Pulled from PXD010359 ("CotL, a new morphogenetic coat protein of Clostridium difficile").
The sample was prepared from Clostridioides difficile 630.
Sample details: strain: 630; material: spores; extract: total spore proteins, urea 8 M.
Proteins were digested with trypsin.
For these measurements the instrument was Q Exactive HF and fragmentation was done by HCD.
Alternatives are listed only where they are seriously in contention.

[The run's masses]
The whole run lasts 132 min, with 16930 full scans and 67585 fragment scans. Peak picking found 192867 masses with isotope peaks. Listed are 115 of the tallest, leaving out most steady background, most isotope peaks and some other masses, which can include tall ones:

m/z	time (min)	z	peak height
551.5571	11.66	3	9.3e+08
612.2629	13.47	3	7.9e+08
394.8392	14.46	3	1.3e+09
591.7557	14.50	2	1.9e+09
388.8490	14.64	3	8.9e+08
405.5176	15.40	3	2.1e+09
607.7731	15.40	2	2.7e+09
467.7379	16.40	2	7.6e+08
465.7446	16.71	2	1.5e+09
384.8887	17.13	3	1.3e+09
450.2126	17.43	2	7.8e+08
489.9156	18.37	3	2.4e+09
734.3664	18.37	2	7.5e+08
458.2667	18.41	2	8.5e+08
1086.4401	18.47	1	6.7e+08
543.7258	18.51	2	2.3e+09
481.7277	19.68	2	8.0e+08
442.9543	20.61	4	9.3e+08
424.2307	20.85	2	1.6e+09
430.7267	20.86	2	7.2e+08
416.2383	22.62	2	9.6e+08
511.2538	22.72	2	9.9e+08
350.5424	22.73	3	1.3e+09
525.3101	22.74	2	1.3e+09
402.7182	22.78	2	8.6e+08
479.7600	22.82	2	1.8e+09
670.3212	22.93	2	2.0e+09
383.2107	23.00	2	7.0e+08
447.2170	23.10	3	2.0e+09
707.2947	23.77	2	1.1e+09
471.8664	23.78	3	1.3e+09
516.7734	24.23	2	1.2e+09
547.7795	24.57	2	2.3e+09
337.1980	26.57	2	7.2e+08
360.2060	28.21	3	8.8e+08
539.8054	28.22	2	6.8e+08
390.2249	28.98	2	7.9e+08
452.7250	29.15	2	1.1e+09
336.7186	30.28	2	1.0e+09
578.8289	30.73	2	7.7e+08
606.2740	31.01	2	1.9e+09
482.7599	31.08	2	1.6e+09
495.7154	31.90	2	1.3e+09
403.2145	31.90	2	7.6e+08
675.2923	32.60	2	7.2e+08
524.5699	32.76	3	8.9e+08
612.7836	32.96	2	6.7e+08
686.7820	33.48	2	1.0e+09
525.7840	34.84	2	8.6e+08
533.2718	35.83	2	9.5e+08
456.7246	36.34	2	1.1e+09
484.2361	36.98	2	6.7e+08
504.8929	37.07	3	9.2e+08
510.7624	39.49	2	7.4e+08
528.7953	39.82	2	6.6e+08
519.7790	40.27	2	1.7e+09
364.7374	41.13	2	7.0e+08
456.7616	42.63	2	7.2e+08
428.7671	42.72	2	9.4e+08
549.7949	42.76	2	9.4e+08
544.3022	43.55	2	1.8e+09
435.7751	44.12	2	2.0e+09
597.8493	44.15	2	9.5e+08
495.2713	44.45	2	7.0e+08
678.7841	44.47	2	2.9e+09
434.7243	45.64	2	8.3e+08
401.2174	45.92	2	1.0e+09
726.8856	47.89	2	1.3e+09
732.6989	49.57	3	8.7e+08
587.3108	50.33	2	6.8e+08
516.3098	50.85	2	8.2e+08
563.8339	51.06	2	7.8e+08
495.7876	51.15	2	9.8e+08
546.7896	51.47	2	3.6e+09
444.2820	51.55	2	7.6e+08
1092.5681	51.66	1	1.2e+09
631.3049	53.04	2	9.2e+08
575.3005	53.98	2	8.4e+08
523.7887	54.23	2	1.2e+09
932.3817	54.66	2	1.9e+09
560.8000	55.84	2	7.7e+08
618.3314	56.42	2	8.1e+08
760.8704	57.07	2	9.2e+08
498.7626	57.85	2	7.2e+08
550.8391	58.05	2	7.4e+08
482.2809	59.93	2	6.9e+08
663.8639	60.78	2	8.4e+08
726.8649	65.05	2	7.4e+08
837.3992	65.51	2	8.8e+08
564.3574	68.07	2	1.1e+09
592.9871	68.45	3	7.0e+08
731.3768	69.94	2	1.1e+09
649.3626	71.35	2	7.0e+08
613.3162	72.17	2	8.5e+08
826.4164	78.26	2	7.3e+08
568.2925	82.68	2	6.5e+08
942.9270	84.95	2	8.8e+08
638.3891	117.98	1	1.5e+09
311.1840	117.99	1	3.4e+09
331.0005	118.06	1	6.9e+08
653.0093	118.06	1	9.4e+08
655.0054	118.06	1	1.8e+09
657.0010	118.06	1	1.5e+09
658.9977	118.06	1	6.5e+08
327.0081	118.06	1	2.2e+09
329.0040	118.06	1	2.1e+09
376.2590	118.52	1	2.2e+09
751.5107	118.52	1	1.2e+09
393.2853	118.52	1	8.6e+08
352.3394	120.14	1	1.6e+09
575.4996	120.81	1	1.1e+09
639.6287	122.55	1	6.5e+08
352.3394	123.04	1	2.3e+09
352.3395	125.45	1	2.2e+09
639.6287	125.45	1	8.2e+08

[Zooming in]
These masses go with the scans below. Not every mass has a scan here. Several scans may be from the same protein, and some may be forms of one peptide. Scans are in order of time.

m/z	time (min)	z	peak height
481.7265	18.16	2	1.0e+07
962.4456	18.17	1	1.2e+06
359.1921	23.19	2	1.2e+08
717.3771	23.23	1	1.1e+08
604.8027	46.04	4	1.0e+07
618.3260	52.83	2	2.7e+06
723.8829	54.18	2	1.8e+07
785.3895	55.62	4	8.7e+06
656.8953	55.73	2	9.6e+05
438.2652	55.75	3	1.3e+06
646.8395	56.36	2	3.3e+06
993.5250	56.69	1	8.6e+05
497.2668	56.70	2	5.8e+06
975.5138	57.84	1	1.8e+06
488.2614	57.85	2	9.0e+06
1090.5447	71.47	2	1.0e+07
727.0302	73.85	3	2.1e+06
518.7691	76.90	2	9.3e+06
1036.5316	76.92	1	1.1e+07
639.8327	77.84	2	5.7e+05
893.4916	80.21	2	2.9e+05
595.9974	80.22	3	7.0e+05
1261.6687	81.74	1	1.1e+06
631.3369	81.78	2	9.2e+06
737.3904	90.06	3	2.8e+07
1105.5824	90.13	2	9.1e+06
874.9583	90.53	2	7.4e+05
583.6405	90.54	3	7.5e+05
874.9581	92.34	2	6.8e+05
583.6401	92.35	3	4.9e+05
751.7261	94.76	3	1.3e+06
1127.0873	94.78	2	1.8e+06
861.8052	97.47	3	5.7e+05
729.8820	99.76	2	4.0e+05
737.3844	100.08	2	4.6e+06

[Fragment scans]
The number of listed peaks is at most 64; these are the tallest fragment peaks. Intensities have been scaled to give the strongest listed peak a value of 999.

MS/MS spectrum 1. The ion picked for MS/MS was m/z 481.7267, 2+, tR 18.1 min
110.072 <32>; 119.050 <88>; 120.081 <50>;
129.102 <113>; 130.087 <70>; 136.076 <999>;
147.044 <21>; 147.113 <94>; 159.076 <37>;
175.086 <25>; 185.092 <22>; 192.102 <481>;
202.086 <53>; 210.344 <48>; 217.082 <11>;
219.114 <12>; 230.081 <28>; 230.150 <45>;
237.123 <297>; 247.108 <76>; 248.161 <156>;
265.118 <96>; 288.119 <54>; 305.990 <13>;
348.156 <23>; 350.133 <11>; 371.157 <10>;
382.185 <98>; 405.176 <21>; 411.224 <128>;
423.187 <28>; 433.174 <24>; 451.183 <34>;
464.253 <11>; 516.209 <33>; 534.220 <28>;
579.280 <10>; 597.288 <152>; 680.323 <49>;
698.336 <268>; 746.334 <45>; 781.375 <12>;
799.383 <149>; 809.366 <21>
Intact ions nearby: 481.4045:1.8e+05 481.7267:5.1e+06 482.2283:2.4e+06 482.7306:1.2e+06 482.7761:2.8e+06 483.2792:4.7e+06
Peaks accounted for: 147.113 -> y1; 248.161 -> y2; 411.224 -> y3; 597.288 -> y5; 698.336 -> y6; 799.383 -> y7; 265.118 -> b2; 129.102 -> y1-H2O; 130.087 -> y1-NH3; 230.150 -> y2-H2O; 464.253 -> y4-H2O; 579.280 -> y5-H2O; 680.323 -> y6-H2O; 781.375 -> y7-H2O; 247.108 -> b2-H2O; 348.156 -> b3-H2O; 534.220 -> b5-H2O; 237.123 -> a2; 217.082 -> internal-TD; 288.119 -> internal-TDA; 350.133 -> internal-DAY; 451.183 -> internal-TDAY; 136.076 -> Imm-Y
Peptide: YTTDAYTK (firm)
Source protein: Alpha-subunit of electron transfer flavoprotein (etfA1, Q188I8)

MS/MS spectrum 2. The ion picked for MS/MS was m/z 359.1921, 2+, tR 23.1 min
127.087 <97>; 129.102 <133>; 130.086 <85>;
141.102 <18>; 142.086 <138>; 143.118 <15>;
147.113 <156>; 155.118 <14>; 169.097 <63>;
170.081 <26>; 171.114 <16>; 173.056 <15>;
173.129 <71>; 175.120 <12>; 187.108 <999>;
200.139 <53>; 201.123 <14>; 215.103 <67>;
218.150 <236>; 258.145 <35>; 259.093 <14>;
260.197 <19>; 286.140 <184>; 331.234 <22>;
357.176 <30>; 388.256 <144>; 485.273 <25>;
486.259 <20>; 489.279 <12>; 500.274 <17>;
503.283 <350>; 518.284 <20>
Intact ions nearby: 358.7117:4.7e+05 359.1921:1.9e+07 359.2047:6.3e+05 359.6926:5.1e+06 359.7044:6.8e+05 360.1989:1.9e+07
Peaks accounted for: 147.113 -> y1; 218.150 -> y2; 331.234 -> y3; 388.256 -> y4; 503.283 -> y5; 215.103 -> b2; 129.102 -> y1-H2O; 130.086 -> y1-NH3; 200.139 -> y2-H2O; 201.123 -> y2-NH3; 485.273 -> y5-H2O; 486.259 -> y5-NH3; 187.108 -> a2; 143.118 -> internal-GL-CO; 171.114 -> internal-GL; 173.056 -> internal-DG; 286.140 -> internal-DGL; 357.176 -> internal-DGLA
Peptide: DVDGLAK (firm)
Source protein: Alpha-subunit of electron transfer flavoprotein (etfA1, Q188I8)

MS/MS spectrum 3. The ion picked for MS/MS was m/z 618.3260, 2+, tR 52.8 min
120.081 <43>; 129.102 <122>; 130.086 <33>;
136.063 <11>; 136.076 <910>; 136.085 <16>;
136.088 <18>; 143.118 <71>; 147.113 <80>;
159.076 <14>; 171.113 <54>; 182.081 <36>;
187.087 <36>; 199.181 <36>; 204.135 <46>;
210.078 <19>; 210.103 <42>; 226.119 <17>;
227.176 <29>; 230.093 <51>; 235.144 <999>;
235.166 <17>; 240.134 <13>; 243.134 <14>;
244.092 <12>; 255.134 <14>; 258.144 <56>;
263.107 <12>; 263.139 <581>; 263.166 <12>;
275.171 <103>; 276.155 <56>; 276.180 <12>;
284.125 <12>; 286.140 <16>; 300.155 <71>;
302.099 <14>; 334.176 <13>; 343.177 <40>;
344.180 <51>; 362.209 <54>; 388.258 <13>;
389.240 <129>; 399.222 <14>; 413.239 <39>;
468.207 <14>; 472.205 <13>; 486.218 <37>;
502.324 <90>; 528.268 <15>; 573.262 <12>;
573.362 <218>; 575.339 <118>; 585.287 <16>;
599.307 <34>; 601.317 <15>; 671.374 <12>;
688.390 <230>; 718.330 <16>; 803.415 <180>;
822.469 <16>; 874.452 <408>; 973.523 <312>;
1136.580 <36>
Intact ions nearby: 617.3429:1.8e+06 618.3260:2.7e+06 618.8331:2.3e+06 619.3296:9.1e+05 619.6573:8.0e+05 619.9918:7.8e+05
Peaks accounted for: 147.113 -> y1; 276.155 -> y2; 389.240 -> y3; 502.324 -> y4; 573.362 -> y5; 688.390 -> y6; 803.415 -> y7; 874.452 -> y8; 973.523 -> y9; 1136.580 -> y10; 263.139 -> b2; 362.209 -> b3; 129.102 -> y1-H2O; 130.086 -> y1-NH3; 258.144 -> y2-H2O; 235.144 -> a2; 143.118 -> internal-VA-CO; 171.113 -> internal-VA; 199.181 -> internal-LL-CO; 227.176 -> internal-LL; 243.134 -> internal-LE; 286.140 -> internal-VAD; 300.155 -> internal-DAL; 302.099 -> internal-ADD; 334.176 -> internal-YVA; 413.239 -> internal-DALL; 136.076 -> Imm-Y
Peptide: VYVADDALLEK (good)
Source protein: Alpha-subunit of electron transfer flavoprotein (etfA1, Q188I8)

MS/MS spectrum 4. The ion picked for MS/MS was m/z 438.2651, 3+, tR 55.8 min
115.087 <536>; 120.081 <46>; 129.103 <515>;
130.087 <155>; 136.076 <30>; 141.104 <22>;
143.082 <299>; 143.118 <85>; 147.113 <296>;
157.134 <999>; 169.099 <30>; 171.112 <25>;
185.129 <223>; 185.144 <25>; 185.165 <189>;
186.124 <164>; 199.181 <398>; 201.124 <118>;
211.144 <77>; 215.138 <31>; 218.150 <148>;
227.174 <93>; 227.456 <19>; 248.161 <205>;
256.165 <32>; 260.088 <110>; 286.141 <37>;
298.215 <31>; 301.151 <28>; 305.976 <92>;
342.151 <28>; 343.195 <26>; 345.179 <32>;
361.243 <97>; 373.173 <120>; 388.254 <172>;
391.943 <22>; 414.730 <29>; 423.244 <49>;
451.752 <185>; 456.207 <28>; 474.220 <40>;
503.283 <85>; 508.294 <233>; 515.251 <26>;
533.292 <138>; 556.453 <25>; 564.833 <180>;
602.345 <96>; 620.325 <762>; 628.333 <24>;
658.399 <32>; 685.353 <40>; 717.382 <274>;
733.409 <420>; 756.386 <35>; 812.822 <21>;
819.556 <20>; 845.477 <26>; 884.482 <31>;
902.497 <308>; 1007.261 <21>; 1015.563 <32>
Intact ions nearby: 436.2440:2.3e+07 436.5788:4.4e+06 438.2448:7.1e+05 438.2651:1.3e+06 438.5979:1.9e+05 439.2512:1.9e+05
Compared with scan 2, this peptide measures about 595.40 Da heavier. Shared peaks include scan 2's y1, y2, y4 and y5.
Peaks accounted for: 147.113 -> y1; 218.150 -> y2; 388.254 -> y4; 503.283 -> y5; 602.345 -> y6; 717.382 -> y7; 845.477 -> y8; 423.244 -> y8++; 902.497 -> y9; 451.752 -> y9++; 1015.563 -> y10; 508.294 -> y10++; 564.833 -> y11++; 185.129 -> b2; 298.215 -> b3; 129.103 -> y1-H2O; 130.087 -> y1-NH3; 201.124 -> y2-NH3; 414.730 -> y8-NH3++; 884.482 -> y9-H2O; 157.134 -> a2; 143.118 -> internal-LG-CO; 171.112 -> internal-LG; 186.124 -> internal-GK; 199.181 -> internal-IL-CO; 227.174 -> internal-IL; 286.141 -> internal-DGL; 301.151 -> internal-GKD; 343.195 -> internal-KDV
Peptide: AILLGKDVDGLAK (firm)
Source protein: Alpha-subunit of electron transfer flavoprotein (etfA1, Q188I8)

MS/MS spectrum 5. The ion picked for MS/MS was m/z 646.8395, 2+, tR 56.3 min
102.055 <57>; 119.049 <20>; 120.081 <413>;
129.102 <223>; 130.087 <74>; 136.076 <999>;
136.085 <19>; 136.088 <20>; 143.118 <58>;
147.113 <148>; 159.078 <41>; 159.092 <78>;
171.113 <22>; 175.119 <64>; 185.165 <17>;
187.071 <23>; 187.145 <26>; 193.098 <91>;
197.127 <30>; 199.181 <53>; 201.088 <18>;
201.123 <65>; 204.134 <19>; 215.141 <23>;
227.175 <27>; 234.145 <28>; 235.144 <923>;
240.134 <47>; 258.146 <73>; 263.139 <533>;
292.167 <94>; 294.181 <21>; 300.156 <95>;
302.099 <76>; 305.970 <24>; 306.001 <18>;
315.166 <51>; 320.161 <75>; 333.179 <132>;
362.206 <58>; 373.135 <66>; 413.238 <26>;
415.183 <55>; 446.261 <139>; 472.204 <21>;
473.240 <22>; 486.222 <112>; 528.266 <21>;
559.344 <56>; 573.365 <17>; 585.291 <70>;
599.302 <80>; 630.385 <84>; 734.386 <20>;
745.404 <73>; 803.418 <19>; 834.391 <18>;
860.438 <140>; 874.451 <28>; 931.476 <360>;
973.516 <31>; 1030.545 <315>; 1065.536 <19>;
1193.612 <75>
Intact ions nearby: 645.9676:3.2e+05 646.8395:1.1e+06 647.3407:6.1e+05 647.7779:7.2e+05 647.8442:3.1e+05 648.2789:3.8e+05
Against scan 3, the neutral mass is about 57.03 Da heavier. Recurring here: scan 3's b2, b3 and y1. Moved by the same mass: scan 3's y2 to 333.179, y3 to 446.261, y4 to 559.344, y5 to 630.385, y6 to 745.404.
Peaks accounted for: 147.113 -> y1; 333.179 -> y2; 446.261 -> y3; 559.344 -> y4; 630.385 -> y5; 745.404 -> y6; 860.438 -> y7; 931.476 -> y8; 1030.545 -> y9; 1193.612 -> y10; 263.139 -> b2; 362.206 -> b3; 129.102 -> y1-H2O; 130.087 -> y1-NH3; 315.166 -> y2-H2O; 235.144 -> a2; 143.118 -> internal-VA-CO; 159.078 -> internal-AD-CO; 171.113 -> internal-VA; 187.071 -> internal-AD; 199.181 -> internal-LL-CO; 227.175 -> internal-LL; 300.156 -> internal-LE[+57.0215]; 302.099 -> internal-ADD; 373.135 -> internal-ADDA; 413.238 -> internal-LLE[+57.0215]; 415.183 -> internal-DDAL; 136.076 -> Imm-Y
Peptide: VYVADDALLE[+57.0215]K (fair)
Source protein: Alpha-subunit of electron transfer flavoprotein (etfA1, Q188I8), if the peptide is right

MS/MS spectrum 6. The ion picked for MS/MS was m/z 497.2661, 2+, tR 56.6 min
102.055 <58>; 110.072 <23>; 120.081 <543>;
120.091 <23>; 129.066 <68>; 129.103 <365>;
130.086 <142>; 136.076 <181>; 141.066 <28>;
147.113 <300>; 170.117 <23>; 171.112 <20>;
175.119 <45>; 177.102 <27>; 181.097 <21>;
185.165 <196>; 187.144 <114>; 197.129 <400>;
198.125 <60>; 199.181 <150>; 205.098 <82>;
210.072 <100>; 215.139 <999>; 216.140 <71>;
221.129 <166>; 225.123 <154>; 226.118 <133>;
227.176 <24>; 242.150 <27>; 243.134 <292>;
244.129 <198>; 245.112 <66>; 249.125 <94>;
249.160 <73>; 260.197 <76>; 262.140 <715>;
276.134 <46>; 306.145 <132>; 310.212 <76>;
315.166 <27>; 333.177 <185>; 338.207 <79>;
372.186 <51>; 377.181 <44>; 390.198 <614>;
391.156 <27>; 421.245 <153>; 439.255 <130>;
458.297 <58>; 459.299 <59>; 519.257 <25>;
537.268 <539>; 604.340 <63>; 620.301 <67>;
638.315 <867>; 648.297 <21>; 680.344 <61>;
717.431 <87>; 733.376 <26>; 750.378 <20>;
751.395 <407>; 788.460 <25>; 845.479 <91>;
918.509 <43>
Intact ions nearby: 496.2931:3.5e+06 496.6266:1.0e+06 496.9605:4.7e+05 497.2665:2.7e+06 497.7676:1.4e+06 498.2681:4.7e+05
Peaks accounted for: 147.113 -> y1; 262.140 -> y2; 333.177 -> y3; 390.198 -> y4; 537.268 -> y5; 638.315 -> y6; 751.395 -> y7; 243.134 -> b2; 604.340 -> b5; 129.103 -> y1-H2O; 130.086 -> y1-NH3; 244.129 -> y2-H2O; 245.112 -> y2-NH3; 315.166 -> y3-H2O; 372.186 -> y4-H2O; 519.257 -> y5-H2O; 620.301 -> y6-H2O; 225.123 -> b2-H2O; 338.207 -> b3-H2O; 439.255 -> b4-H2O; 102.055 -> a1; 215.139 -> a2; 129.066 -> internal-GA; 177.102 -> internal-FG-CO; 199.181 -> internal-LI-CO; 205.098 -> internal-FG; 221.129 -> internal-TF-CO; 227.176 -> internal-LI; 249.125 -> internal-TF; 276.134 -> internal-FGA; 306.145 -> internal-TFG; 377.181 -> internal-TFGA; 120.081 -> Imm-F; 216.140 -> a2 isotope
Peptide: ELITFGADK (firm)
Source protein: Alpha-subunit of electron transfer flavoprotein (etfA1, Q188I8)

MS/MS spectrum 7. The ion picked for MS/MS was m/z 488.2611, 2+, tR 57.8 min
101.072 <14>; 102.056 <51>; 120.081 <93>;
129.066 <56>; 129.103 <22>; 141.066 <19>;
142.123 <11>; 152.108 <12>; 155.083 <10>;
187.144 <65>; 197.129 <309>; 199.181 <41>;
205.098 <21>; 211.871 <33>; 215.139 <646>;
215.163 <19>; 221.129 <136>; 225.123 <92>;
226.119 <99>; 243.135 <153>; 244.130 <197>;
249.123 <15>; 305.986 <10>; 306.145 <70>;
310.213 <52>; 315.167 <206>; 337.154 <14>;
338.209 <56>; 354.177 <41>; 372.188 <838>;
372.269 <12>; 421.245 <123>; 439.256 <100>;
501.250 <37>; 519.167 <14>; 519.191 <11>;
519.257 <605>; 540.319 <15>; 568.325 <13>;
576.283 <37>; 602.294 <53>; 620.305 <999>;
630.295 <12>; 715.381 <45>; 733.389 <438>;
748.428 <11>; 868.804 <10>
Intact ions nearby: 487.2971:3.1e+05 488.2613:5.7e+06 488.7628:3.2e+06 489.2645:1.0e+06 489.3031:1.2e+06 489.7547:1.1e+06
Against scan 6, this peptide measures about 18.01 Da lighter. Shared peaks include that scan's b2. Moved by the same mass: that scan's y2 to 244.130, y3 to 315.167, y4 to 372.188, y5 to 519.257, y6 to 620.305.
Peaks accounted for: 244.130 -> y2; 315.167 -> y3; 372.188 -> y4; 519.257 -> y5; 620.305 -> y6; 733.389 -> y7; 243.135 -> b2; 129.103 -> y1-H2O; 226.119 -> y2-H2O; 354.177 -> y4-H2O; 501.250 -> y5-H2O; 602.294 -> y6-H2O; 715.381 -> y7-H2O; 225.123 -> b2-H2O; 338.209 -> b3-H2O; 439.256 -> b4-H2O; 102.056 -> a1; 215.139 -> a2; 101.072 -> internal-GA-CO; 129.066 -> internal-GA; 205.098 -> internal-FG; 221.129 -> internal-TF-CO; 249.123 -> internal-TF; 306.145 -> internal-TFG; 120.081 -> Imm-F
Peptide: ELITFGAD[-18.0106]K (good)
Source protein: Alpha-subunit of electron transfer flavoprotein (etfA1, Q188I8)

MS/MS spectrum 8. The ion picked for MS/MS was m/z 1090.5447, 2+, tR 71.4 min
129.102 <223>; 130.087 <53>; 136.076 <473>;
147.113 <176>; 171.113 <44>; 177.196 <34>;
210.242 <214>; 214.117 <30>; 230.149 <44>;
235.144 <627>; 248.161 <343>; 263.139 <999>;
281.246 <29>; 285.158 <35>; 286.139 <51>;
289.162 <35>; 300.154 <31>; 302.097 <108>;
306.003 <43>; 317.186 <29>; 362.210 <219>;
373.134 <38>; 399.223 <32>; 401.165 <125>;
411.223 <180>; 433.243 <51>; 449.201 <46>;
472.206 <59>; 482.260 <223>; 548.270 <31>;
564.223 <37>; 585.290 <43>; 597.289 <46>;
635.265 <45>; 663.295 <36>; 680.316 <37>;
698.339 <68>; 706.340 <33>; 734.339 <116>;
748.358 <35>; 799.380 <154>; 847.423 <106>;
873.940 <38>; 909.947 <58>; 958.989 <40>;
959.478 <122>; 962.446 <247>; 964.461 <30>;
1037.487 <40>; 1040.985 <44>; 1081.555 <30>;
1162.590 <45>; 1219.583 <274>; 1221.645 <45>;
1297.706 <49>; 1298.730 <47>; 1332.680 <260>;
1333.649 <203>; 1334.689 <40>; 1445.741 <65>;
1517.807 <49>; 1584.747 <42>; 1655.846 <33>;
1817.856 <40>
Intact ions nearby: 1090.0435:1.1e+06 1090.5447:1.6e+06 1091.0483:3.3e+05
Peaks accounted for: 147.113 -> y1; 248.161 -> y2; 411.223 -> y3; 482.260 -> y4; 597.289 -> y5; 698.339 -> y6; 799.380 -> y7; 962.446 -> y8; 1219.583 -> y10; 1332.680 -> y11; 1445.741 -> y12; 873.940 -> y15++; 1817.856 -> y16; 958.989 -> y17++; 263.139 -> b2; 362.210 -> b3; 433.243 -> b4; 548.270 -> b5; 663.295 -> b6; 734.339 -> b7; 847.423 -> b8; 129.102 -> y1-H2O; 130.087 -> y1-NH3; 230.149 -> y2-H2O; 680.316 -> y6-H2O; 235.144 -> a2; 706.340 -> a7; 171.113 -> internal-VA; 286.139 -> internal-VAD; 300.154 -> internal-DAL; 302.097 -> internal-ADD; 373.134 -> internal-ADDA; 401.165 -> internal-VADD; 449.201 -> internal-YVAD; 136.076 -> Imm-Y
Peptide: VYVADDALLEKYTTDAYTK as its M+1 isotope (firm)
Source protein: Alpha-subunit of electron transfer flavoprotein (etfA1, Q188I8)

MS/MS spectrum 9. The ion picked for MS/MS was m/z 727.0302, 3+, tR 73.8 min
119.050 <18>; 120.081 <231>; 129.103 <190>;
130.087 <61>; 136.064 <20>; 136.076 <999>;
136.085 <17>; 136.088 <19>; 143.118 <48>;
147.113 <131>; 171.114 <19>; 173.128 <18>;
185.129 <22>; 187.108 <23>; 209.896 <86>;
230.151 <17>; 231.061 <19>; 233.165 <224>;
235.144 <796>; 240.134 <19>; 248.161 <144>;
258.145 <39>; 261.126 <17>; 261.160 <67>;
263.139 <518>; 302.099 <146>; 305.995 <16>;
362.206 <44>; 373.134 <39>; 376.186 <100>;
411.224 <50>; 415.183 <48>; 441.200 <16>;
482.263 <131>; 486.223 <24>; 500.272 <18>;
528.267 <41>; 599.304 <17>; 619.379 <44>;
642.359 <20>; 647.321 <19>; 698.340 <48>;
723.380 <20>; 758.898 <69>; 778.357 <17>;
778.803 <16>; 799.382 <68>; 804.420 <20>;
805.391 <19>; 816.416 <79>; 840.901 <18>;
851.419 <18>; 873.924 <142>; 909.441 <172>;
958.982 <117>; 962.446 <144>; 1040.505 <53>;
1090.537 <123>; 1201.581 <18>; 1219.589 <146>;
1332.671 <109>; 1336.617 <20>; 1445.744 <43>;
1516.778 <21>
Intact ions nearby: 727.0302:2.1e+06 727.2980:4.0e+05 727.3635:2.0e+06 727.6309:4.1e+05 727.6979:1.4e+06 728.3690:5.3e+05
Compared with scan 3, the neutral mass is about 943.43 Da heavier. The peaks in common include scan 3's b2, b3 and y1. Moved by the same mass: scan 3's y2 to 1219.589 (y10 here), y3 to 1332.671 (y11 here), y4 to 1445.744 (y12 here), y5 to 1516.778 (y13 here).
Peaks accounted for: 147.113 -> y1; 248.161 -> y2; 411.224 -> y3; 482.263 -> y4; 698.340 -> y6; 799.382 -> y7; 962.446 -> y8; 1090.537 -> y9; 1219.589 -> y10; 1332.671 -> y11; 1445.744 -> y12; 723.380 -> y12++; 1516.778 -> y13; 758.898 -> y13++; 816.416 -> y14++; 873.924 -> y15++; 909.441 -> y16++; 958.982 -> y17++; 1040.505 -> y18++; 263.139 -> b2; 362.206 -> b3; 129.103 -> y1-H2O; 130.087 -> y1-NH3; 230.151 -> y2-H2O; 1201.581 -> y10-H2O; 840.901 -> b15-NH3++; 235.144 -> a2; 143.118 -> internal-VA-CO; 171.114 -> internal-VA; 185.129 -> internal-AL; 231.061 -> internal-DD; 240.134 -> internal-EK-H2O; 258.145 -> internal-EK; 302.099 -> internal-ADD; 373.134 -> internal-ADDA; 415.183 -> internal-DDAL; 136.076 -> Imm-Y
Peptide: VYVADDALLEKYTTDAYTK (firm)
Source protein: Alpha-subunit of electron transfer flavoprotein (etfA1, Q188I8)

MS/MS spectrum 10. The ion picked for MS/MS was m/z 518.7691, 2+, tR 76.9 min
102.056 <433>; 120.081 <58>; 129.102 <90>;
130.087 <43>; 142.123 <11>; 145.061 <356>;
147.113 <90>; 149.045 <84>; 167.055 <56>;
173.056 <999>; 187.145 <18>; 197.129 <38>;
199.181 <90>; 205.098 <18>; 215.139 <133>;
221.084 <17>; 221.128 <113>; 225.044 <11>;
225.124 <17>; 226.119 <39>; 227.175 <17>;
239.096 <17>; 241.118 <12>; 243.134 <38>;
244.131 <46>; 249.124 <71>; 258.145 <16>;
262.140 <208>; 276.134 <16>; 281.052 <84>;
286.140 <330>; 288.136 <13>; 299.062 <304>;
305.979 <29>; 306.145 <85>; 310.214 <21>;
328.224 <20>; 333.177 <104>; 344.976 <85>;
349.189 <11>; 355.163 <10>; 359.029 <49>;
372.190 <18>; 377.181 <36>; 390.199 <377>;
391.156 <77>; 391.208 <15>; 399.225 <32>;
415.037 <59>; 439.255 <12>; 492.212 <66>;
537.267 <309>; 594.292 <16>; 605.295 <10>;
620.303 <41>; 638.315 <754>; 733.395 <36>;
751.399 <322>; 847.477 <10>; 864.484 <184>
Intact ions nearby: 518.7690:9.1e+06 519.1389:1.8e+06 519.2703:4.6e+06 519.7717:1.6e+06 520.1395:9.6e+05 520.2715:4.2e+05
Compared with scan 6, the neutral mass is about 43.01 Da heavier. Shared peaks include scan 6's y1, y2, y3, y4, y5, y6 and y7. Moved by the same mass: that scan's b2 to 286.140.
Peaks accounted for: 147.113 -> y1; 262.140 -> y2; 333.177 -> y3; 390.199 -> y4; 537.267 -> y5; 638.315 -> y6; 751.399 -> y7; 864.484 -> y8; 173.056 -> b1; 286.140 -> b2; 399.225 -> b3; 129.102 -> y1-H2O; 130.087 -> y1-NH3; 244.131 -> y2-H2O; 372.190 -> y4-H2O; 620.303 -> y6-H2O; 733.395 -> y7-H2O; 145.061 -> a1; 258.145 -> a2; 187.145 -> internal-IT-CO; 197.129 -> internal-IT-H2O; 199.181 -> internal-LI-CO; 205.098 -> internal-FG; 215.139 -> internal-IT; 221.128 -> internal-TF-CO; 227.175 -> internal-LI; 249.124 -> internal-TF; 276.134 -> internal-FGA; 288.136 -> internal-TFG-H2O; 306.145 -> internal-TFG; 310.214 -> internal-LIT-H2O; 328.224 -> internal-LIT; 377.181 -> internal-TFGA; 102.056 -> Imm-E; 120.081 -> Imm-F
Peptide: [+43.0058]-ELITFGADK (good)
Source protein: Alpha-subunit of electron transfer flavoprotein (etfA1, Q188I8)

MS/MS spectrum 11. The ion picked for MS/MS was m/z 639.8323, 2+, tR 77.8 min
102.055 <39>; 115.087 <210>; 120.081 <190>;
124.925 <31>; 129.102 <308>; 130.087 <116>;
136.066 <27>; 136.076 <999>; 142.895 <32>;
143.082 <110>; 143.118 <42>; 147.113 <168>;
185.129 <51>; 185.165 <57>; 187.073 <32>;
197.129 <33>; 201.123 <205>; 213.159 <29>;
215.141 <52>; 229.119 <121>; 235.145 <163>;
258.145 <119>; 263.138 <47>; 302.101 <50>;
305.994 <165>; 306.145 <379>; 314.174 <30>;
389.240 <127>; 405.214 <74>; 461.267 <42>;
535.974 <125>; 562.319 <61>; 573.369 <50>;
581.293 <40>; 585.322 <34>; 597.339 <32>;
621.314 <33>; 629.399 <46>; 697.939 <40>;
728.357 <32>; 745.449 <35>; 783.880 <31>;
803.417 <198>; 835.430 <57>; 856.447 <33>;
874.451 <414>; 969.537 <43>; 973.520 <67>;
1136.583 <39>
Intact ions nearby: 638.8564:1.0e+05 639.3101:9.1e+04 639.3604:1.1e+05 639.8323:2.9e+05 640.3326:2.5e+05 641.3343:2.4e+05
Against scan 3, this peptide measures about 43.01 Da heavier. Recurring here: scan 3's y1, y3, y7, y8, y9 and y10. Shifted by that mass: that scan's b2 to 306.145, b3 to 405.214.
Peaks accounted for: 147.113 -> y1; 389.240 -> y3; 803.417 -> y7; 874.451 -> y8; 973.520 -> y9; 1136.583 -> y10; 143.082 -> b1; 306.145 -> b2; 405.214 -> b3; 129.102 -> y1-H2O; 130.087 -> y1-NH3; 258.145 -> y2-H2O; 856.447 -> y8-H2O; 115.087 -> a1; 185.129 -> internal-AL; 187.073 -> internal-AD; 235.145 -> internal-YV-CO; 263.138 -> internal-YV; 302.101 -> internal-ADD; 102.055 -> Imm-E; 136.076 -> Imm-Y
Peptide: [+43.0058]-VYVADDALLEK (good)
Source protein: Alpha-subunit of electron transfer flavoprotein (etfA1, Q188I8)

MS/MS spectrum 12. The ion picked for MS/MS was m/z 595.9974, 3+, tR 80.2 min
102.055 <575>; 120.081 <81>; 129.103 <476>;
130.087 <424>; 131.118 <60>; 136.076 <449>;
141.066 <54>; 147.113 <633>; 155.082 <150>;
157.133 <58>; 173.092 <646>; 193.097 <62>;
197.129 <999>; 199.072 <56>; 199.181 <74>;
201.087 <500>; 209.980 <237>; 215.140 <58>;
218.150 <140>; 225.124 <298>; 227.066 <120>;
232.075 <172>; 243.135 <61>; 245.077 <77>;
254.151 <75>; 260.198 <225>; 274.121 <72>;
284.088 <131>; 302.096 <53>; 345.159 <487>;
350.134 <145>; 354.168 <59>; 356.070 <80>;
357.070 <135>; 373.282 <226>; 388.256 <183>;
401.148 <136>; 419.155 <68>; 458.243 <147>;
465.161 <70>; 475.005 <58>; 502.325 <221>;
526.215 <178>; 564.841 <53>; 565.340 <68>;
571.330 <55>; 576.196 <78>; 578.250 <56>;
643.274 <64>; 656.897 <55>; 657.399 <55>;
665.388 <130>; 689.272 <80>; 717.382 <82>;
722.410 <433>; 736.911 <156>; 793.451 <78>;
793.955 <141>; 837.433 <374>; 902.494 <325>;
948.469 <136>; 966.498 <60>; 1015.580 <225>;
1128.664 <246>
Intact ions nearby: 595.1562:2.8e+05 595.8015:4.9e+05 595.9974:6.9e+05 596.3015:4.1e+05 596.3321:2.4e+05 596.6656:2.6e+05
Relative to scan 4, this peptide measures about 473.20 Da heavier. Recurring here: that scan's y1, y2, y4, y7, y9, y10 and y11++.
Peaks accounted for: 147.113 -> y1; 218.150 -> y2; 388.256 -> y4; 717.382 -> y7; 902.494 -> y9; 1015.580 -> y10; 1128.664 -> y11; 564.841 -> y11++; 656.897 -> y13++; 736.911 -> y14++; 793.451 -> y15++; 201.087 -> b2; 129.103 -> y1-H2O; 130.087 -> y1-NH3; 173.092 -> a2; 345.159 -> internal-LC[+57.0215]A; 458.243 -> internal-LC[+57.0215]AI; 102.055 -> Imm-E; 565.340 -> y11++ isotope; 657.399 -> y13++ isotope; 793.955 -> y15++ isotope
Peptide: AELC[+57.0215]AILLGKDVDGLAK (firm)
Source protein: Alpha-subunit of electron transfer flavoprotein (etfA1, Q188I8)

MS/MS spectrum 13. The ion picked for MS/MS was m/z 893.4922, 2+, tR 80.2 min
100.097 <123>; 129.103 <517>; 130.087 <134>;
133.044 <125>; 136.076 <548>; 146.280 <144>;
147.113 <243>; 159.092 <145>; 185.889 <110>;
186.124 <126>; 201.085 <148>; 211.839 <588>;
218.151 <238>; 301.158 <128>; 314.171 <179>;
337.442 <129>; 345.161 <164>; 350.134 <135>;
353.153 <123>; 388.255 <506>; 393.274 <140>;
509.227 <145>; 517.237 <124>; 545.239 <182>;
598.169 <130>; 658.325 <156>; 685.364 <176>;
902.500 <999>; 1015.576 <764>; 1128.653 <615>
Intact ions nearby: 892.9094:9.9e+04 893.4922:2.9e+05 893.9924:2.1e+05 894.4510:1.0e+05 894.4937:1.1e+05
Same neutral mass as scan 12, at another charge and at about the same time. Recurring here: scan 12's b2, y1, y2, y4, y9, y10 and y11.
Peaks accounted for: 147.113 -> y1; 218.151 -> y2; 388.255 -> y4; 902.500 -> y9; 1015.576 -> y10; 1128.653 -> y11; 201.085 -> b2; 314.171 -> b3; 545.239 -> b5; 658.325 -> b6; 129.103 -> y1-H2O; 130.087 -> y1-NH3; 186.124 -> internal-GK; 345.161 -> internal-LC[+57.0215]A; 133.044 -> Imm-C(cam)
Peptide: AELC[+57.0215]AILLGKDVDGLAK (firm)
Source protein: Alpha-subunit of electron transfer flavoprotein (etfA1, Q188I8)

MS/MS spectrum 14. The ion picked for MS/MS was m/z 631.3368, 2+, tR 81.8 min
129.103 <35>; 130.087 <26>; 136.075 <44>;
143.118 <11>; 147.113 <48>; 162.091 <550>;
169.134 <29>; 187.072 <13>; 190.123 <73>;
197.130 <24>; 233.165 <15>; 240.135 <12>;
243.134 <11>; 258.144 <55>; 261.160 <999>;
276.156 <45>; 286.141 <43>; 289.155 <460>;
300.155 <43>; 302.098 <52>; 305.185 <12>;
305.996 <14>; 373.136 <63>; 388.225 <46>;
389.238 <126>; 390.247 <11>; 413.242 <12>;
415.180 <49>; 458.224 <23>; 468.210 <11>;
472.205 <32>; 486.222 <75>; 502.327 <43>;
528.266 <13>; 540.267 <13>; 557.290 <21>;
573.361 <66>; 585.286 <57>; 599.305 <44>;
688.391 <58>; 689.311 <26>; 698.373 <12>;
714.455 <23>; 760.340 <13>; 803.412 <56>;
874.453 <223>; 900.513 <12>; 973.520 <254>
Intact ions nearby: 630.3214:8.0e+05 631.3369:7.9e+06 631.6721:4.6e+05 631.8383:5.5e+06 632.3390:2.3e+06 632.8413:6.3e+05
Against scan 3, this peptide measures about 26.02 Da heavier. Recurring here: scan 3's y2, y3, y4, y5, y6, y7, y8 and y9. Shifted by that mass: scan 3's b2 to 289.155, b3 to 388.225.
Peaks accounted for: 147.113 -> y1; 276.156 -> y2; 389.238 -> y3; 502.327 -> y4; 573.361 -> y5; 688.391 -> y6; 803.412 -> y7; 874.453 -> y8; 973.520 -> y9; 289.155 -> b2; 388.225 -> b3; 689.311 -> b6; 760.340 -> b7; 129.103 -> y1-H2O; 130.087 -> y1-NH3; 258.144 -> y2-H2O; 261.160 -> a2; 187.072 -> internal-AD; 243.134 -> internal-LE; 286.141 -> internal-VAD; 300.155 -> internal-DAL; 302.098 -> internal-ADD; 373.136 -> internal-ADDA; 413.242 -> internal-DALL; 415.180 -> internal-DDAL; 136.075 -> Imm-Y
Peptide: [+26.0157]-VYVADDALLEK (good)
Source protein: Alpha-subunit of electron transfer flavoprotein (etfA1, Q188I8)

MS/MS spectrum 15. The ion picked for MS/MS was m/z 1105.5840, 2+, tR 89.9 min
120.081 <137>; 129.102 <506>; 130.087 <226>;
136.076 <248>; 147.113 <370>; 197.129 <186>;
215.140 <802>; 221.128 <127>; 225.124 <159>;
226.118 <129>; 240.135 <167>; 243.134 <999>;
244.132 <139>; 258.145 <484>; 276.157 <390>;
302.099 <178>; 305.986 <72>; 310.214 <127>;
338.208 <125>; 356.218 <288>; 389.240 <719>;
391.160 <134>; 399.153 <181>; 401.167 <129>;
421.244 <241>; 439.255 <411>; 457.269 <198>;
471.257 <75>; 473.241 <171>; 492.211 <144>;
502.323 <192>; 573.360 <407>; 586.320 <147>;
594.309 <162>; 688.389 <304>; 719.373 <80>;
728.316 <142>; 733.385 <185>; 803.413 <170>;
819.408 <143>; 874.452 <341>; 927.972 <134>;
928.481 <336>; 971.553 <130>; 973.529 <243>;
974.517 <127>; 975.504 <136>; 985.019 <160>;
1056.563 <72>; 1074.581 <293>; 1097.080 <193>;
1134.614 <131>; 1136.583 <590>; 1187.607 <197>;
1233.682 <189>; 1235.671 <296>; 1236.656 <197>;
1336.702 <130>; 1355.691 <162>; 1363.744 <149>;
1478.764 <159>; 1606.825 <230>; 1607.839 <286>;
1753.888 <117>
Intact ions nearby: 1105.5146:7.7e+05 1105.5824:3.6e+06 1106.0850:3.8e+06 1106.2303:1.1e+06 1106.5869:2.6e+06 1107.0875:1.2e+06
Against scan 3, the neutral mass is about 974.52 Da heavier. Recurring here: scan 3's y3, y4, y5, y6, y7, y8, y9 and y10. Shifted by that mass: scan 3's b3 to 1336.702 (b12 here).
Peaks accounted for: 147.113 -> y1; 276.157 -> y2; 389.240 -> y3; 502.323 -> y4; 573.360 -> y5; 688.389 -> y6; 803.413 -> y7; 874.452 -> y8; 973.529 -> y9; 1136.583 -> y10; 1363.744 -> y12; 1478.764 -> y13; 1606.825 -> y15; 1753.888 -> y16; 927.972 -> y17++; 243.134 -> b2; 356.218 -> b3; 457.269 -> b4; 975.504 -> b9; 1074.581 -> b10; 1336.702 -> b12; 819.408 -> b15++; 129.102 -> y1-H2O; 130.087 -> y1-NH3; 258.145 -> y2-H2O; 225.124 -> b2-H2O; 338.208 -> b3-H2O; 439.255 -> b4-H2O; 586.320 -> b5-H2O; 1056.563 -> b10-H2O; 215.140 -> a2; 1097.080 -> parent-NH3++; 302.099 -> internal-ADD; 391.160 -> internal-FGAD; 401.167 -> internal-VADD; 120.081 -> Imm-F; 136.076 -> Imm-Y; 1607.839 -> y15 isotope
Peptide: ELITFGADKVYVADDALLEK (firm)
Source protein: Alpha-subunit of electron transfer flavoprotein (etfA1, Q188I8)

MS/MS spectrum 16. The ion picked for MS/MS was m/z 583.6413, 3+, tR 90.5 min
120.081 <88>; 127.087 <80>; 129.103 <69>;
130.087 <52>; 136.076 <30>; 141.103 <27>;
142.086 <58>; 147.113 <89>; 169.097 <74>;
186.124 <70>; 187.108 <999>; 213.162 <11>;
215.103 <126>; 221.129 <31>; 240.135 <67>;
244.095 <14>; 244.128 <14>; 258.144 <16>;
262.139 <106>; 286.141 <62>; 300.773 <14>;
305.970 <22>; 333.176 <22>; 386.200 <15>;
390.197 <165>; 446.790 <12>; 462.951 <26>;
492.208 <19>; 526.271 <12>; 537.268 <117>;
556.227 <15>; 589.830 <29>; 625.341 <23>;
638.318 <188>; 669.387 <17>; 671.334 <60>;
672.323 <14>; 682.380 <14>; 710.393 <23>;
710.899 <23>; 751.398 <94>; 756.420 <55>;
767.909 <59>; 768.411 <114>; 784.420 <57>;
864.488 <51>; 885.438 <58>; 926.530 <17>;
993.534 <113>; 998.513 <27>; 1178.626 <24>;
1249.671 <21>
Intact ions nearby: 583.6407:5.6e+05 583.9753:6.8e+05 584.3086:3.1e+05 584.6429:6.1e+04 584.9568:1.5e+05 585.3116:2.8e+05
Relative to scan 6, this peptide measures about 755.38 Da heavier. The peaks in common include scan 6's y1, y2, y3, y4, y5, y6 and y7. Shifted by that mass: that scan's b2 to 998.513 (b9 here).
Peaks accounted for: 147.113 -> y1; 262.139 -> y2; 333.176 -> y3; 390.197 -> y4; 537.268 -> y5; 638.318 -> y6; 751.398 -> y7; 864.488 -> y8; 993.534 -> y9; 1178.626 -> y10; 589.830 -> y10++; 1249.671 -> y11; 625.341 -> y11++; 710.393 -> y13++; 767.909 -> y14++; 215.103 -> b2; 885.438 -> b8; 998.513 -> b9; 129.103 -> y1-H2O; 130.087 -> y1-NH3; 244.128 -> y2-H2O; 187.108 -> a2; 244.095 -> internal-GAD; 286.141 -> internal-DGL; 386.200 -> internal-AK[+57.0215]E; 120.081 -> Imm-F; 710.899 -> y13++ isotope
Peptide: DVDGLAK[+57.0215]ELITFGADK (good)
Source protein: Alpha-subunit of electron transfer flavoprotein (etfA1, Q188I8)

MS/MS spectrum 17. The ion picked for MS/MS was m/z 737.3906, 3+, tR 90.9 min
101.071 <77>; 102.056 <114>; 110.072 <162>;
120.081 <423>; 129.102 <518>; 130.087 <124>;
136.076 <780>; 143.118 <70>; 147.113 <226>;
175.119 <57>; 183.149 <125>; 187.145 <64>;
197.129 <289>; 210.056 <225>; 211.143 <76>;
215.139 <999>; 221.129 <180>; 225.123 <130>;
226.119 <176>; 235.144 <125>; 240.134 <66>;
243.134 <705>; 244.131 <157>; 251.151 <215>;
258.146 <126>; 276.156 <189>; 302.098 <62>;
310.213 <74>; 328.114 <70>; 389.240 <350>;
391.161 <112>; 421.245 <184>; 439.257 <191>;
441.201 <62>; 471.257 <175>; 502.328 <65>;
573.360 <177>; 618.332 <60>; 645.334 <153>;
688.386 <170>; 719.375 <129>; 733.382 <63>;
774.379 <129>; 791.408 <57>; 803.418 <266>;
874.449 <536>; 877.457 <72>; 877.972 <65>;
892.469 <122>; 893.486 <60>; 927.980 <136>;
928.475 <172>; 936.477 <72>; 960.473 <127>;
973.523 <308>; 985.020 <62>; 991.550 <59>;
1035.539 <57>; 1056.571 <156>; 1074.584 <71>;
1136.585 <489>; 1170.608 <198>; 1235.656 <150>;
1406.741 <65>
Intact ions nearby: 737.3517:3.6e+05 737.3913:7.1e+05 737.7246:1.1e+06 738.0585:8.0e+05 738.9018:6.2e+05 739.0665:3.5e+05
Same neutral mass as scan 15, at another charge. The peaks in common include scan 15's y4, y5, y6, y7, y8, y9, y10 and y17++.
Peaks accounted for: 147.113 -> y1; 276.156 -> y2; 389.240 -> y3; 502.328 -> y4; 573.360 -> y5; 688.386 -> y6; 803.418 -> y7; 874.449 -> y8; 973.523 -> y9; 1136.585 -> y10; 1235.656 -> y11; 618.332 -> y11++; 877.457 -> y16++; 927.980 -> y17++; 243.134 -> b2; 1074.584 -> b10; 129.102 -> y1-H2O; 130.087 -> y1-NH3; 258.146 -> y2-H2O; 225.123 -> b2-H2O; 439.257 -> b4-H2O; 1056.571 -> b10-H2O; 102.056 -> a1; 215.139 -> a2; 244.131 -> internal-DK; 302.098 -> internal-ADD; 391.161 -> internal-FGAD; 120.081 -> Imm-F; 136.076 -> Imm-Y; 928.475 -> y17++ isotope
Peptide: ELITFGADKVYVADDALLEK (firm)
Source protein: Alpha-subunit of electron transfer flavoprotein (etfA1, Q188I8)

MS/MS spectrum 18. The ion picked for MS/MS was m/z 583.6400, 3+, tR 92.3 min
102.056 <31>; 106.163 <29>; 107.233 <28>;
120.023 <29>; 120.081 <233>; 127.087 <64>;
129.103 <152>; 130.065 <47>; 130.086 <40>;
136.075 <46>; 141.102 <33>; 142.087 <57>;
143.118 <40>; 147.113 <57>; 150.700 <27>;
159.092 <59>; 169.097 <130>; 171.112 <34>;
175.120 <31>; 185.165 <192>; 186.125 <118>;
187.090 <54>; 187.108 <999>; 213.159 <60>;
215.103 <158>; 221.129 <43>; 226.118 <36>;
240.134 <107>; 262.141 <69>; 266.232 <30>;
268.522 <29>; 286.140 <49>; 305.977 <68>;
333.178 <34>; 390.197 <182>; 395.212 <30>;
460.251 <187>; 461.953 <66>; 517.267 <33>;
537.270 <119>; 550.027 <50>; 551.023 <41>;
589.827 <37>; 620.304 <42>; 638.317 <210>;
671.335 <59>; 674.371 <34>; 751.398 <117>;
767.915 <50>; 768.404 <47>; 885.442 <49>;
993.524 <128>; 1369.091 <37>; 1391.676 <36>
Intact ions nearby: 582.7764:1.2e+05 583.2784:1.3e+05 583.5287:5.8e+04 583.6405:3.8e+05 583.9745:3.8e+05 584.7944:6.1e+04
Same precursor as scan 16, but 2 min later. Shared peaks include that scan's y3, y4, y5, y6, y7, y9, y10++ and y14++.
Peaks accounted for: 147.113 -> y1; 262.141 -> y2; 333.178 -> y3; 390.197 -> y4; 537.270 -> y5; 638.317 -> y6; 751.398 -> y7; 993.524 -> y9; 589.827 -> y10++; 767.915 -> y14++; 215.103 -> b2; 885.442 -> b8; 129.103 -> y1-H2O; 130.086 -> y1-NH3; 187.090 -> y4-NH3++; 620.304 -> y6-H2O; 187.108 -> a2; 143.118 -> internal-GL-CO; 171.112 -> internal-GL; 286.140 -> internal-DGL; 102.056 -> Imm-E; 120.081 -> Imm-F
Peptide: DVDGLAK[+57.0215]ELITFGADK (fair)
Source protein: Alpha-subunit of electron transfer flavoprotein (etfA1, Q188I8), if the peptide is right

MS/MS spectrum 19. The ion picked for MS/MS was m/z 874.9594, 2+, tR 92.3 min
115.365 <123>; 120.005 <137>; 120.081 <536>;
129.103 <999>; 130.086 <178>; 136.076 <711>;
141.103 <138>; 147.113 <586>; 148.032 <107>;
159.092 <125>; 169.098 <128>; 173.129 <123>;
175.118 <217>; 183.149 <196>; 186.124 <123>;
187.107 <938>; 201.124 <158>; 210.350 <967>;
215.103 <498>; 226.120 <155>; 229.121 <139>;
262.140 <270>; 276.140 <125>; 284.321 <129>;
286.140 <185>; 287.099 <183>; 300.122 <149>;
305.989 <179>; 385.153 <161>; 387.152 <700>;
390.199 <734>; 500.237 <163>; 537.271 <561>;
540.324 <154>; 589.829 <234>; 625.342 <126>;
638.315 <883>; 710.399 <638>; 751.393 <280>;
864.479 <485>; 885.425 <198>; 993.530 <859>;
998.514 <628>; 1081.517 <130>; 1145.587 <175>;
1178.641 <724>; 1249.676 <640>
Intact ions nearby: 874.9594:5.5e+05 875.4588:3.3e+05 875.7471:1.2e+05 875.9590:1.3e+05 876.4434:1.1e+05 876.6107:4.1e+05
The same neutral mass as scan 16, in a different charge state, but 2 min later. The peaks in common include scan 16's y7, y8, y9, y10, y10++, y11, y11++ and y13++.
Peaks accounted for: 147.113 -> y1; 262.140 -> y2; 390.199 -> y4; 537.271 -> y5; 638.315 -> y6; 751.393 -> y7; 864.479 -> y8; 993.530 -> y9; 1178.641 -> y10; 589.829 -> y10++; 1249.676 -> y11; 625.342 -> y11++; 710.399 -> y13++; 215.103 -> b2; 387.152 -> b4; 500.237 -> b5; 885.425 -> b8; 998.514 -> b9; 129.103 -> y1-H2O; 130.086 -> y1-NH3; 187.107 -> a2; 286.140 -> internal-DGL; 120.081 -> Imm-F
Peptide: DVDGLAK[+57.0215]ELITFGADK (fair)
Source protein: Alpha-subunit of electron transfer flavoprotein (etfA1, Q188I8), if the peptide is right

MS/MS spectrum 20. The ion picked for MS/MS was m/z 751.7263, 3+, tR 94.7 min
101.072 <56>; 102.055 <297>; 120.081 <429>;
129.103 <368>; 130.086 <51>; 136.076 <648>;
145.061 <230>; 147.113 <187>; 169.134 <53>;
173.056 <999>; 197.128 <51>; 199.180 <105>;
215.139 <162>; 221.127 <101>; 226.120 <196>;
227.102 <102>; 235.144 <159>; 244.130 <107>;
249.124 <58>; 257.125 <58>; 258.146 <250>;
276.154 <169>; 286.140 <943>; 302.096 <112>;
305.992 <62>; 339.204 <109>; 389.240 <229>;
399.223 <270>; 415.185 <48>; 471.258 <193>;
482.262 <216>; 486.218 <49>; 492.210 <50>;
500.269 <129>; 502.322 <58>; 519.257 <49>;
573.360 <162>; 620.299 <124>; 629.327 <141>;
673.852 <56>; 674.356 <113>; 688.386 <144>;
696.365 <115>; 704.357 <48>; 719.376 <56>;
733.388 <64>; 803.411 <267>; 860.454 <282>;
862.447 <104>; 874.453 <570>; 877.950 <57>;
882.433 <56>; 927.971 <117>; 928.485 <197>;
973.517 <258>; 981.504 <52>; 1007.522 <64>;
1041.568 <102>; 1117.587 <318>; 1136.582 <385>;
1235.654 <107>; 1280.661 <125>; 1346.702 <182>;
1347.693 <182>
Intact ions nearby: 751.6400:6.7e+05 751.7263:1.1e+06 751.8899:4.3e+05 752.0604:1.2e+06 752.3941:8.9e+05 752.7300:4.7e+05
Compared with scan 15, this peptide measures about 43.00 Da heavier. Shared peaks include that scan's y4, y5, y6, y7, y8, y9, y10 and y17++. Moved by the same mass: scan 15's b2 to 286.140, b3 to 399.223, b4 to 500.269, b10 to 1117.587.
Peaks accounted for: 147.113 -> y1; 276.154 -> y2; 389.240 -> y3; 502.322 -> y4; 573.360 -> y5; 688.386 -> y6; 803.411 -> y7; 874.453 -> y8; 973.517 -> y9; 1136.582 -> y10; 1235.654 -> y11; 927.971 -> y17++; 173.056 -> b1; 286.140 -> b2; 399.223 -> b3; 500.269 -> b4; 704.357 -> b6; 1117.587 -> b10; 1280.661 -> b11; 129.103 -> y1-H2O; 130.086 -> y1-NH3; 1346.702 -> y12-NH3; 673.852 -> y12-NH3++; 482.262 -> b4-H2O; 629.327 -> b5-H2O; 145.061 -> a1; 258.146 -> a2; 197.128 -> internal-IT-H2O; 215.139 -> internal-IT; 221.127 -> internal-TF-CO; 244.130 -> internal-DK; 249.124 -> internal-TF; 302.096 -> internal-ADD; 415.185 -> internal-DDAL; 102.055 -> Imm-E; 120.081 -> Imm-F; 136.076 -> Imm-Y
Peptide: [+43.0058]-ELITFGADKVYVADDALLEK (good)
Source protein: Alpha-subunit of electron transfer flavoprotein (etfA1, Q188I8)

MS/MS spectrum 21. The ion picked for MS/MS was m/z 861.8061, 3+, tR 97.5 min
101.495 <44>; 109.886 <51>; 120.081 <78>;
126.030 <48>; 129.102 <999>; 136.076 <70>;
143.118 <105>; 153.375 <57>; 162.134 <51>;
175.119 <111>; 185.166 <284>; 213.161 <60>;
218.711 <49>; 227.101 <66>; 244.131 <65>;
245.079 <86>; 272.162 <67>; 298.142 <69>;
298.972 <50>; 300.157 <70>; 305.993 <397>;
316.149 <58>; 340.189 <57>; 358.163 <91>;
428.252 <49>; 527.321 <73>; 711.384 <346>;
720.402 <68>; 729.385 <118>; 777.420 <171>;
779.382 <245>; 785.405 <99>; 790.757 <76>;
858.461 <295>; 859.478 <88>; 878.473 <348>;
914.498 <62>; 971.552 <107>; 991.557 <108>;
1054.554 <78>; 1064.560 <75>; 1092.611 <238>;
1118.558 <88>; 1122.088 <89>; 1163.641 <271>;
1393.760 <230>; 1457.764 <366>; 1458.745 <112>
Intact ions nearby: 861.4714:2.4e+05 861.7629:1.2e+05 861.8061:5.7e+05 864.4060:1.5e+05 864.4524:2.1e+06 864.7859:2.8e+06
Peaks accounted for: 175.119 -> y1; 858.461 -> y8; 971.552 -> y9; 1457.764 -> y13; 729.385 -> y13++; 914.498 -> y16++; 790.757 -> y21+++; 213.161 -> b2; 527.321 -> b5; 1393.760 -> y13-CH4SO; 185.166 -> a2; 300.157 -> internal-DAI; 340.189 -> internal-PEI; 358.163 -> internal-IDE; 428.252 -> internal-IKDA; 120.081 -> Imm-F
Peptide: VIKDAIDEIKPEIM[+15.9949]LFGATHIGR as its M+1 isotope (good)
Source protein: Alpha-subunit of electron transfer flavoprotein (etfA1, Q188I8)

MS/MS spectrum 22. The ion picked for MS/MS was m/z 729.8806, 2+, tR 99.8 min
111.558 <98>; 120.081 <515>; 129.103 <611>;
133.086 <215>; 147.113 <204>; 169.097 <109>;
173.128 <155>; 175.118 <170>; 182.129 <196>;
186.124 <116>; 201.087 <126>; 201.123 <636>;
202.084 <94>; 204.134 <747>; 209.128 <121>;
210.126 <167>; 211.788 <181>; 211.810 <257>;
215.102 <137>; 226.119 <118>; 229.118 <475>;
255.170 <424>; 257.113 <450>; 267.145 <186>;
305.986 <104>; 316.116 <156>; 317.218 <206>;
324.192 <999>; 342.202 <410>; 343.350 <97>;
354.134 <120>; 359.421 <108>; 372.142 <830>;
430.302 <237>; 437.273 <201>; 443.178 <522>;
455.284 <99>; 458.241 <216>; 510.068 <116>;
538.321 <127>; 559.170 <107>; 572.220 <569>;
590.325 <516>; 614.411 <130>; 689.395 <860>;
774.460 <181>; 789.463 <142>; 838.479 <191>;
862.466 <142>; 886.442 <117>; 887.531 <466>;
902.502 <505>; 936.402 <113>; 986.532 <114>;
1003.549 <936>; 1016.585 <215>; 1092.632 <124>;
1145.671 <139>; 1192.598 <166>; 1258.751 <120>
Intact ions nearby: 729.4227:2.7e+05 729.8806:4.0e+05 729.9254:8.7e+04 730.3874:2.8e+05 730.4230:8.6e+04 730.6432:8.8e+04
Peaks accounted for: 147.113 -> y1; 204.134 -> y2; 317.218 -> y3; 430.302 -> y4; 774.460 -> y7; 887.531 -> y8; 1016.585 -> y9; 257.113 -> b2; 372.142 -> b3; 443.178 -> b4; 572.220 -> b5; 129.103 -> y1-H2O; 186.124 -> y2-H2O; 354.134 -> b3-H2O; 229.118 -> a2; 316.116 -> internal-DAE; 458.241 -> internal-LC[+57.0215]AI
Peptide: [+27.9949]-EVDAELC[+57.0215]AILLGK (good)
Source protein: Alpha-subunit of electron transfer flavoprotein (etfA1, Q188I8)

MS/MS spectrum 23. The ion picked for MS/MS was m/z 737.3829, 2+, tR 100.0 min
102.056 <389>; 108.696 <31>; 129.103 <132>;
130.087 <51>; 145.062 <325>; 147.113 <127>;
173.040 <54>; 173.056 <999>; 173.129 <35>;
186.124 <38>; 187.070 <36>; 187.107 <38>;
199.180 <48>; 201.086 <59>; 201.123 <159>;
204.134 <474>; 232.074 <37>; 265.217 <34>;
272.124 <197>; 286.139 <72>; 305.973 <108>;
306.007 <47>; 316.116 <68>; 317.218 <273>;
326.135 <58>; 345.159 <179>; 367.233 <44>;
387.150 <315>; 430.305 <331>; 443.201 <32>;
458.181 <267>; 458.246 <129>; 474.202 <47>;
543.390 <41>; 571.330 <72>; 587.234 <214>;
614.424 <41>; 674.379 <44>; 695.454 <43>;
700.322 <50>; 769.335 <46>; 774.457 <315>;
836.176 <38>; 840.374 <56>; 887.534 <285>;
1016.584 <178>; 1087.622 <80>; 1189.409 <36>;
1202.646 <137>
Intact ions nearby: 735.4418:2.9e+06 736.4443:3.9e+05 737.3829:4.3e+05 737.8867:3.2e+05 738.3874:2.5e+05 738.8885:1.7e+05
Compared with scan 22, this peptide measures about 15.00 Da heavier. Shared peaks include scan 22's y1, y2, y3, y4, y7, y8 and y9. Shifted by that mass: that scan's b2 to 272.124, b3 to 387.150, b5 to 587.234.
Peaks accounted for: 147.113 -> y1; 204.134 -> y2; 317.218 -> y3; 430.305 -> y4; 543.390 -> y5; 614.424 -> y6; 774.457 -> y7; 887.534 -> y8; 1016.584 -> y9; 1087.622 -> y10; 1202.646 -> y11; 173.056 -> b1; 272.124 -> b2; 387.150 -> b3; 587.234 -> b5; 700.322 -> b6; 129.103 -> y1-H2O; 130.087 -> y1-NH3; 186.124 -> y2-H2O; 187.107 -> y2-NH3; 145.062 -> a1; 187.070 -> internal-DA; 201.086 -> internal-AE; 232.074 -> internal-C[+57.0215]A; 286.139 -> internal-VDA; 316.116 -> internal-DAE; 345.159 -> internal-LC[+57.0215]A; 458.246 -> internal-LC[+57.0215]AI; 474.202 -> internal-AELC[+57.0215]; 102.056 -> Imm-E
Peptide: [+43.0058]-EVDAELC[+57.0215]AILLGK (good)
Source protein: Alpha-subunit of electron transfer flavoprotein (etfA1, Q188I8)

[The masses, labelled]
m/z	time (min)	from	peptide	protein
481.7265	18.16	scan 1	YTTDAYTK	etfA1
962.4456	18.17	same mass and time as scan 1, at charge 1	YTTDAYTK	etfA1
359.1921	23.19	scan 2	DVDGLAK	etfA1
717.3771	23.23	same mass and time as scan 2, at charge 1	DVDGLAK	etfA1
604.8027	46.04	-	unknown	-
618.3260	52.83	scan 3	VYVADDALLEK	etfA1
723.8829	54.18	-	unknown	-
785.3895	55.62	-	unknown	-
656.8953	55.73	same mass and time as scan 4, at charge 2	AILLGKDVDGLAK	etfA1
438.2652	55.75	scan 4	AILLGKDVDGLAK	etfA1
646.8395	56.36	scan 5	VYVADDALLE[+57.0215]K (uncertain)	etfA1, if the peptide is right
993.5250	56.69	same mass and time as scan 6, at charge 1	ELITFGADK	etfA1
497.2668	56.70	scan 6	ELITFGADK	etfA1
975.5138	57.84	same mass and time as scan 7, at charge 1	ELITFGAD[-18.0106]K	etfA1
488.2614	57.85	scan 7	ELITFGAD[-18.0106]K	etfA1
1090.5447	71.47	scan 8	VYVADDALLEKYTTDAYTK as its M+1 isotope	etfA1
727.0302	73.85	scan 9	VYVADDALLEKYTTDAYTK	etfA1
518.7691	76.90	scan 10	[+43.0058]-ELITFGADK	etfA1
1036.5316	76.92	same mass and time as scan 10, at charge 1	[+43.0058]-ELITFGADK	etfA1
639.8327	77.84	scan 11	[+43.0058]-VYVADDALLEK	etfA1
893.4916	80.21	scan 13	AELC[+57.0215]AILLGKDVDGLAK	etfA1
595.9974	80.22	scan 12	AELC[+57.0215]AILLGKDVDGLAK	etfA1
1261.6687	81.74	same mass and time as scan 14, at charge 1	[+26.0157]-VYVADDALLEK	etfA1
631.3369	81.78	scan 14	[+26.0157]-VYVADDALLEK	etfA1
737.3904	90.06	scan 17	ELITFGADKVYVADDALLEK	etfA1
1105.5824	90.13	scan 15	ELITFGADKVYVADDALLEK	etfA1
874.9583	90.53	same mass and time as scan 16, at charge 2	DVDGLAK[+57.0215]ELITFGADK	etfA1
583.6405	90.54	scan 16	DVDGLAK[+57.0215]ELITFGADK	etfA1
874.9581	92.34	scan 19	DVDGLAK[+57.0215]ELITFGADK (uncertain)	etfA1, if the peptide is right
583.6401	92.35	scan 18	DVDGLAK[+57.0215]ELITFGADK (uncertain)	etfA1, if the peptide is right
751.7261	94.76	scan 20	[+43.0058]-ELITFGADKVYVADDALLEK	etfA1
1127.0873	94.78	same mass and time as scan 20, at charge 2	[+43.0058]-ELITFGADKVYVADDALLEK	etfA1
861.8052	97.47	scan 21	VIKDAIDEIKPEIM[+15.9949]LFGATHIGR as its M+1 isotope	etfA1
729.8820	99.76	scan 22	[+27.9949]-EVDAELC[+57.0215]AILLGK	etfA1
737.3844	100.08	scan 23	[+43.0058]-EVDAELC[+57.0215]AILLGK	etfA1

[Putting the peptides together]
- Scans 1, 2, 3, 4, 6, 7, 8, 9, 10, 11, 12, 13, 14, 15, 16, 17, 20, 21, 22 and 23: 11 peptides of Alpha-subunit of electron transfer flavoprotein (etfA1, Q188I8). These scans cover residues 41-111 of its 345 residues. Scans 5, 18 and 19 may belong here too.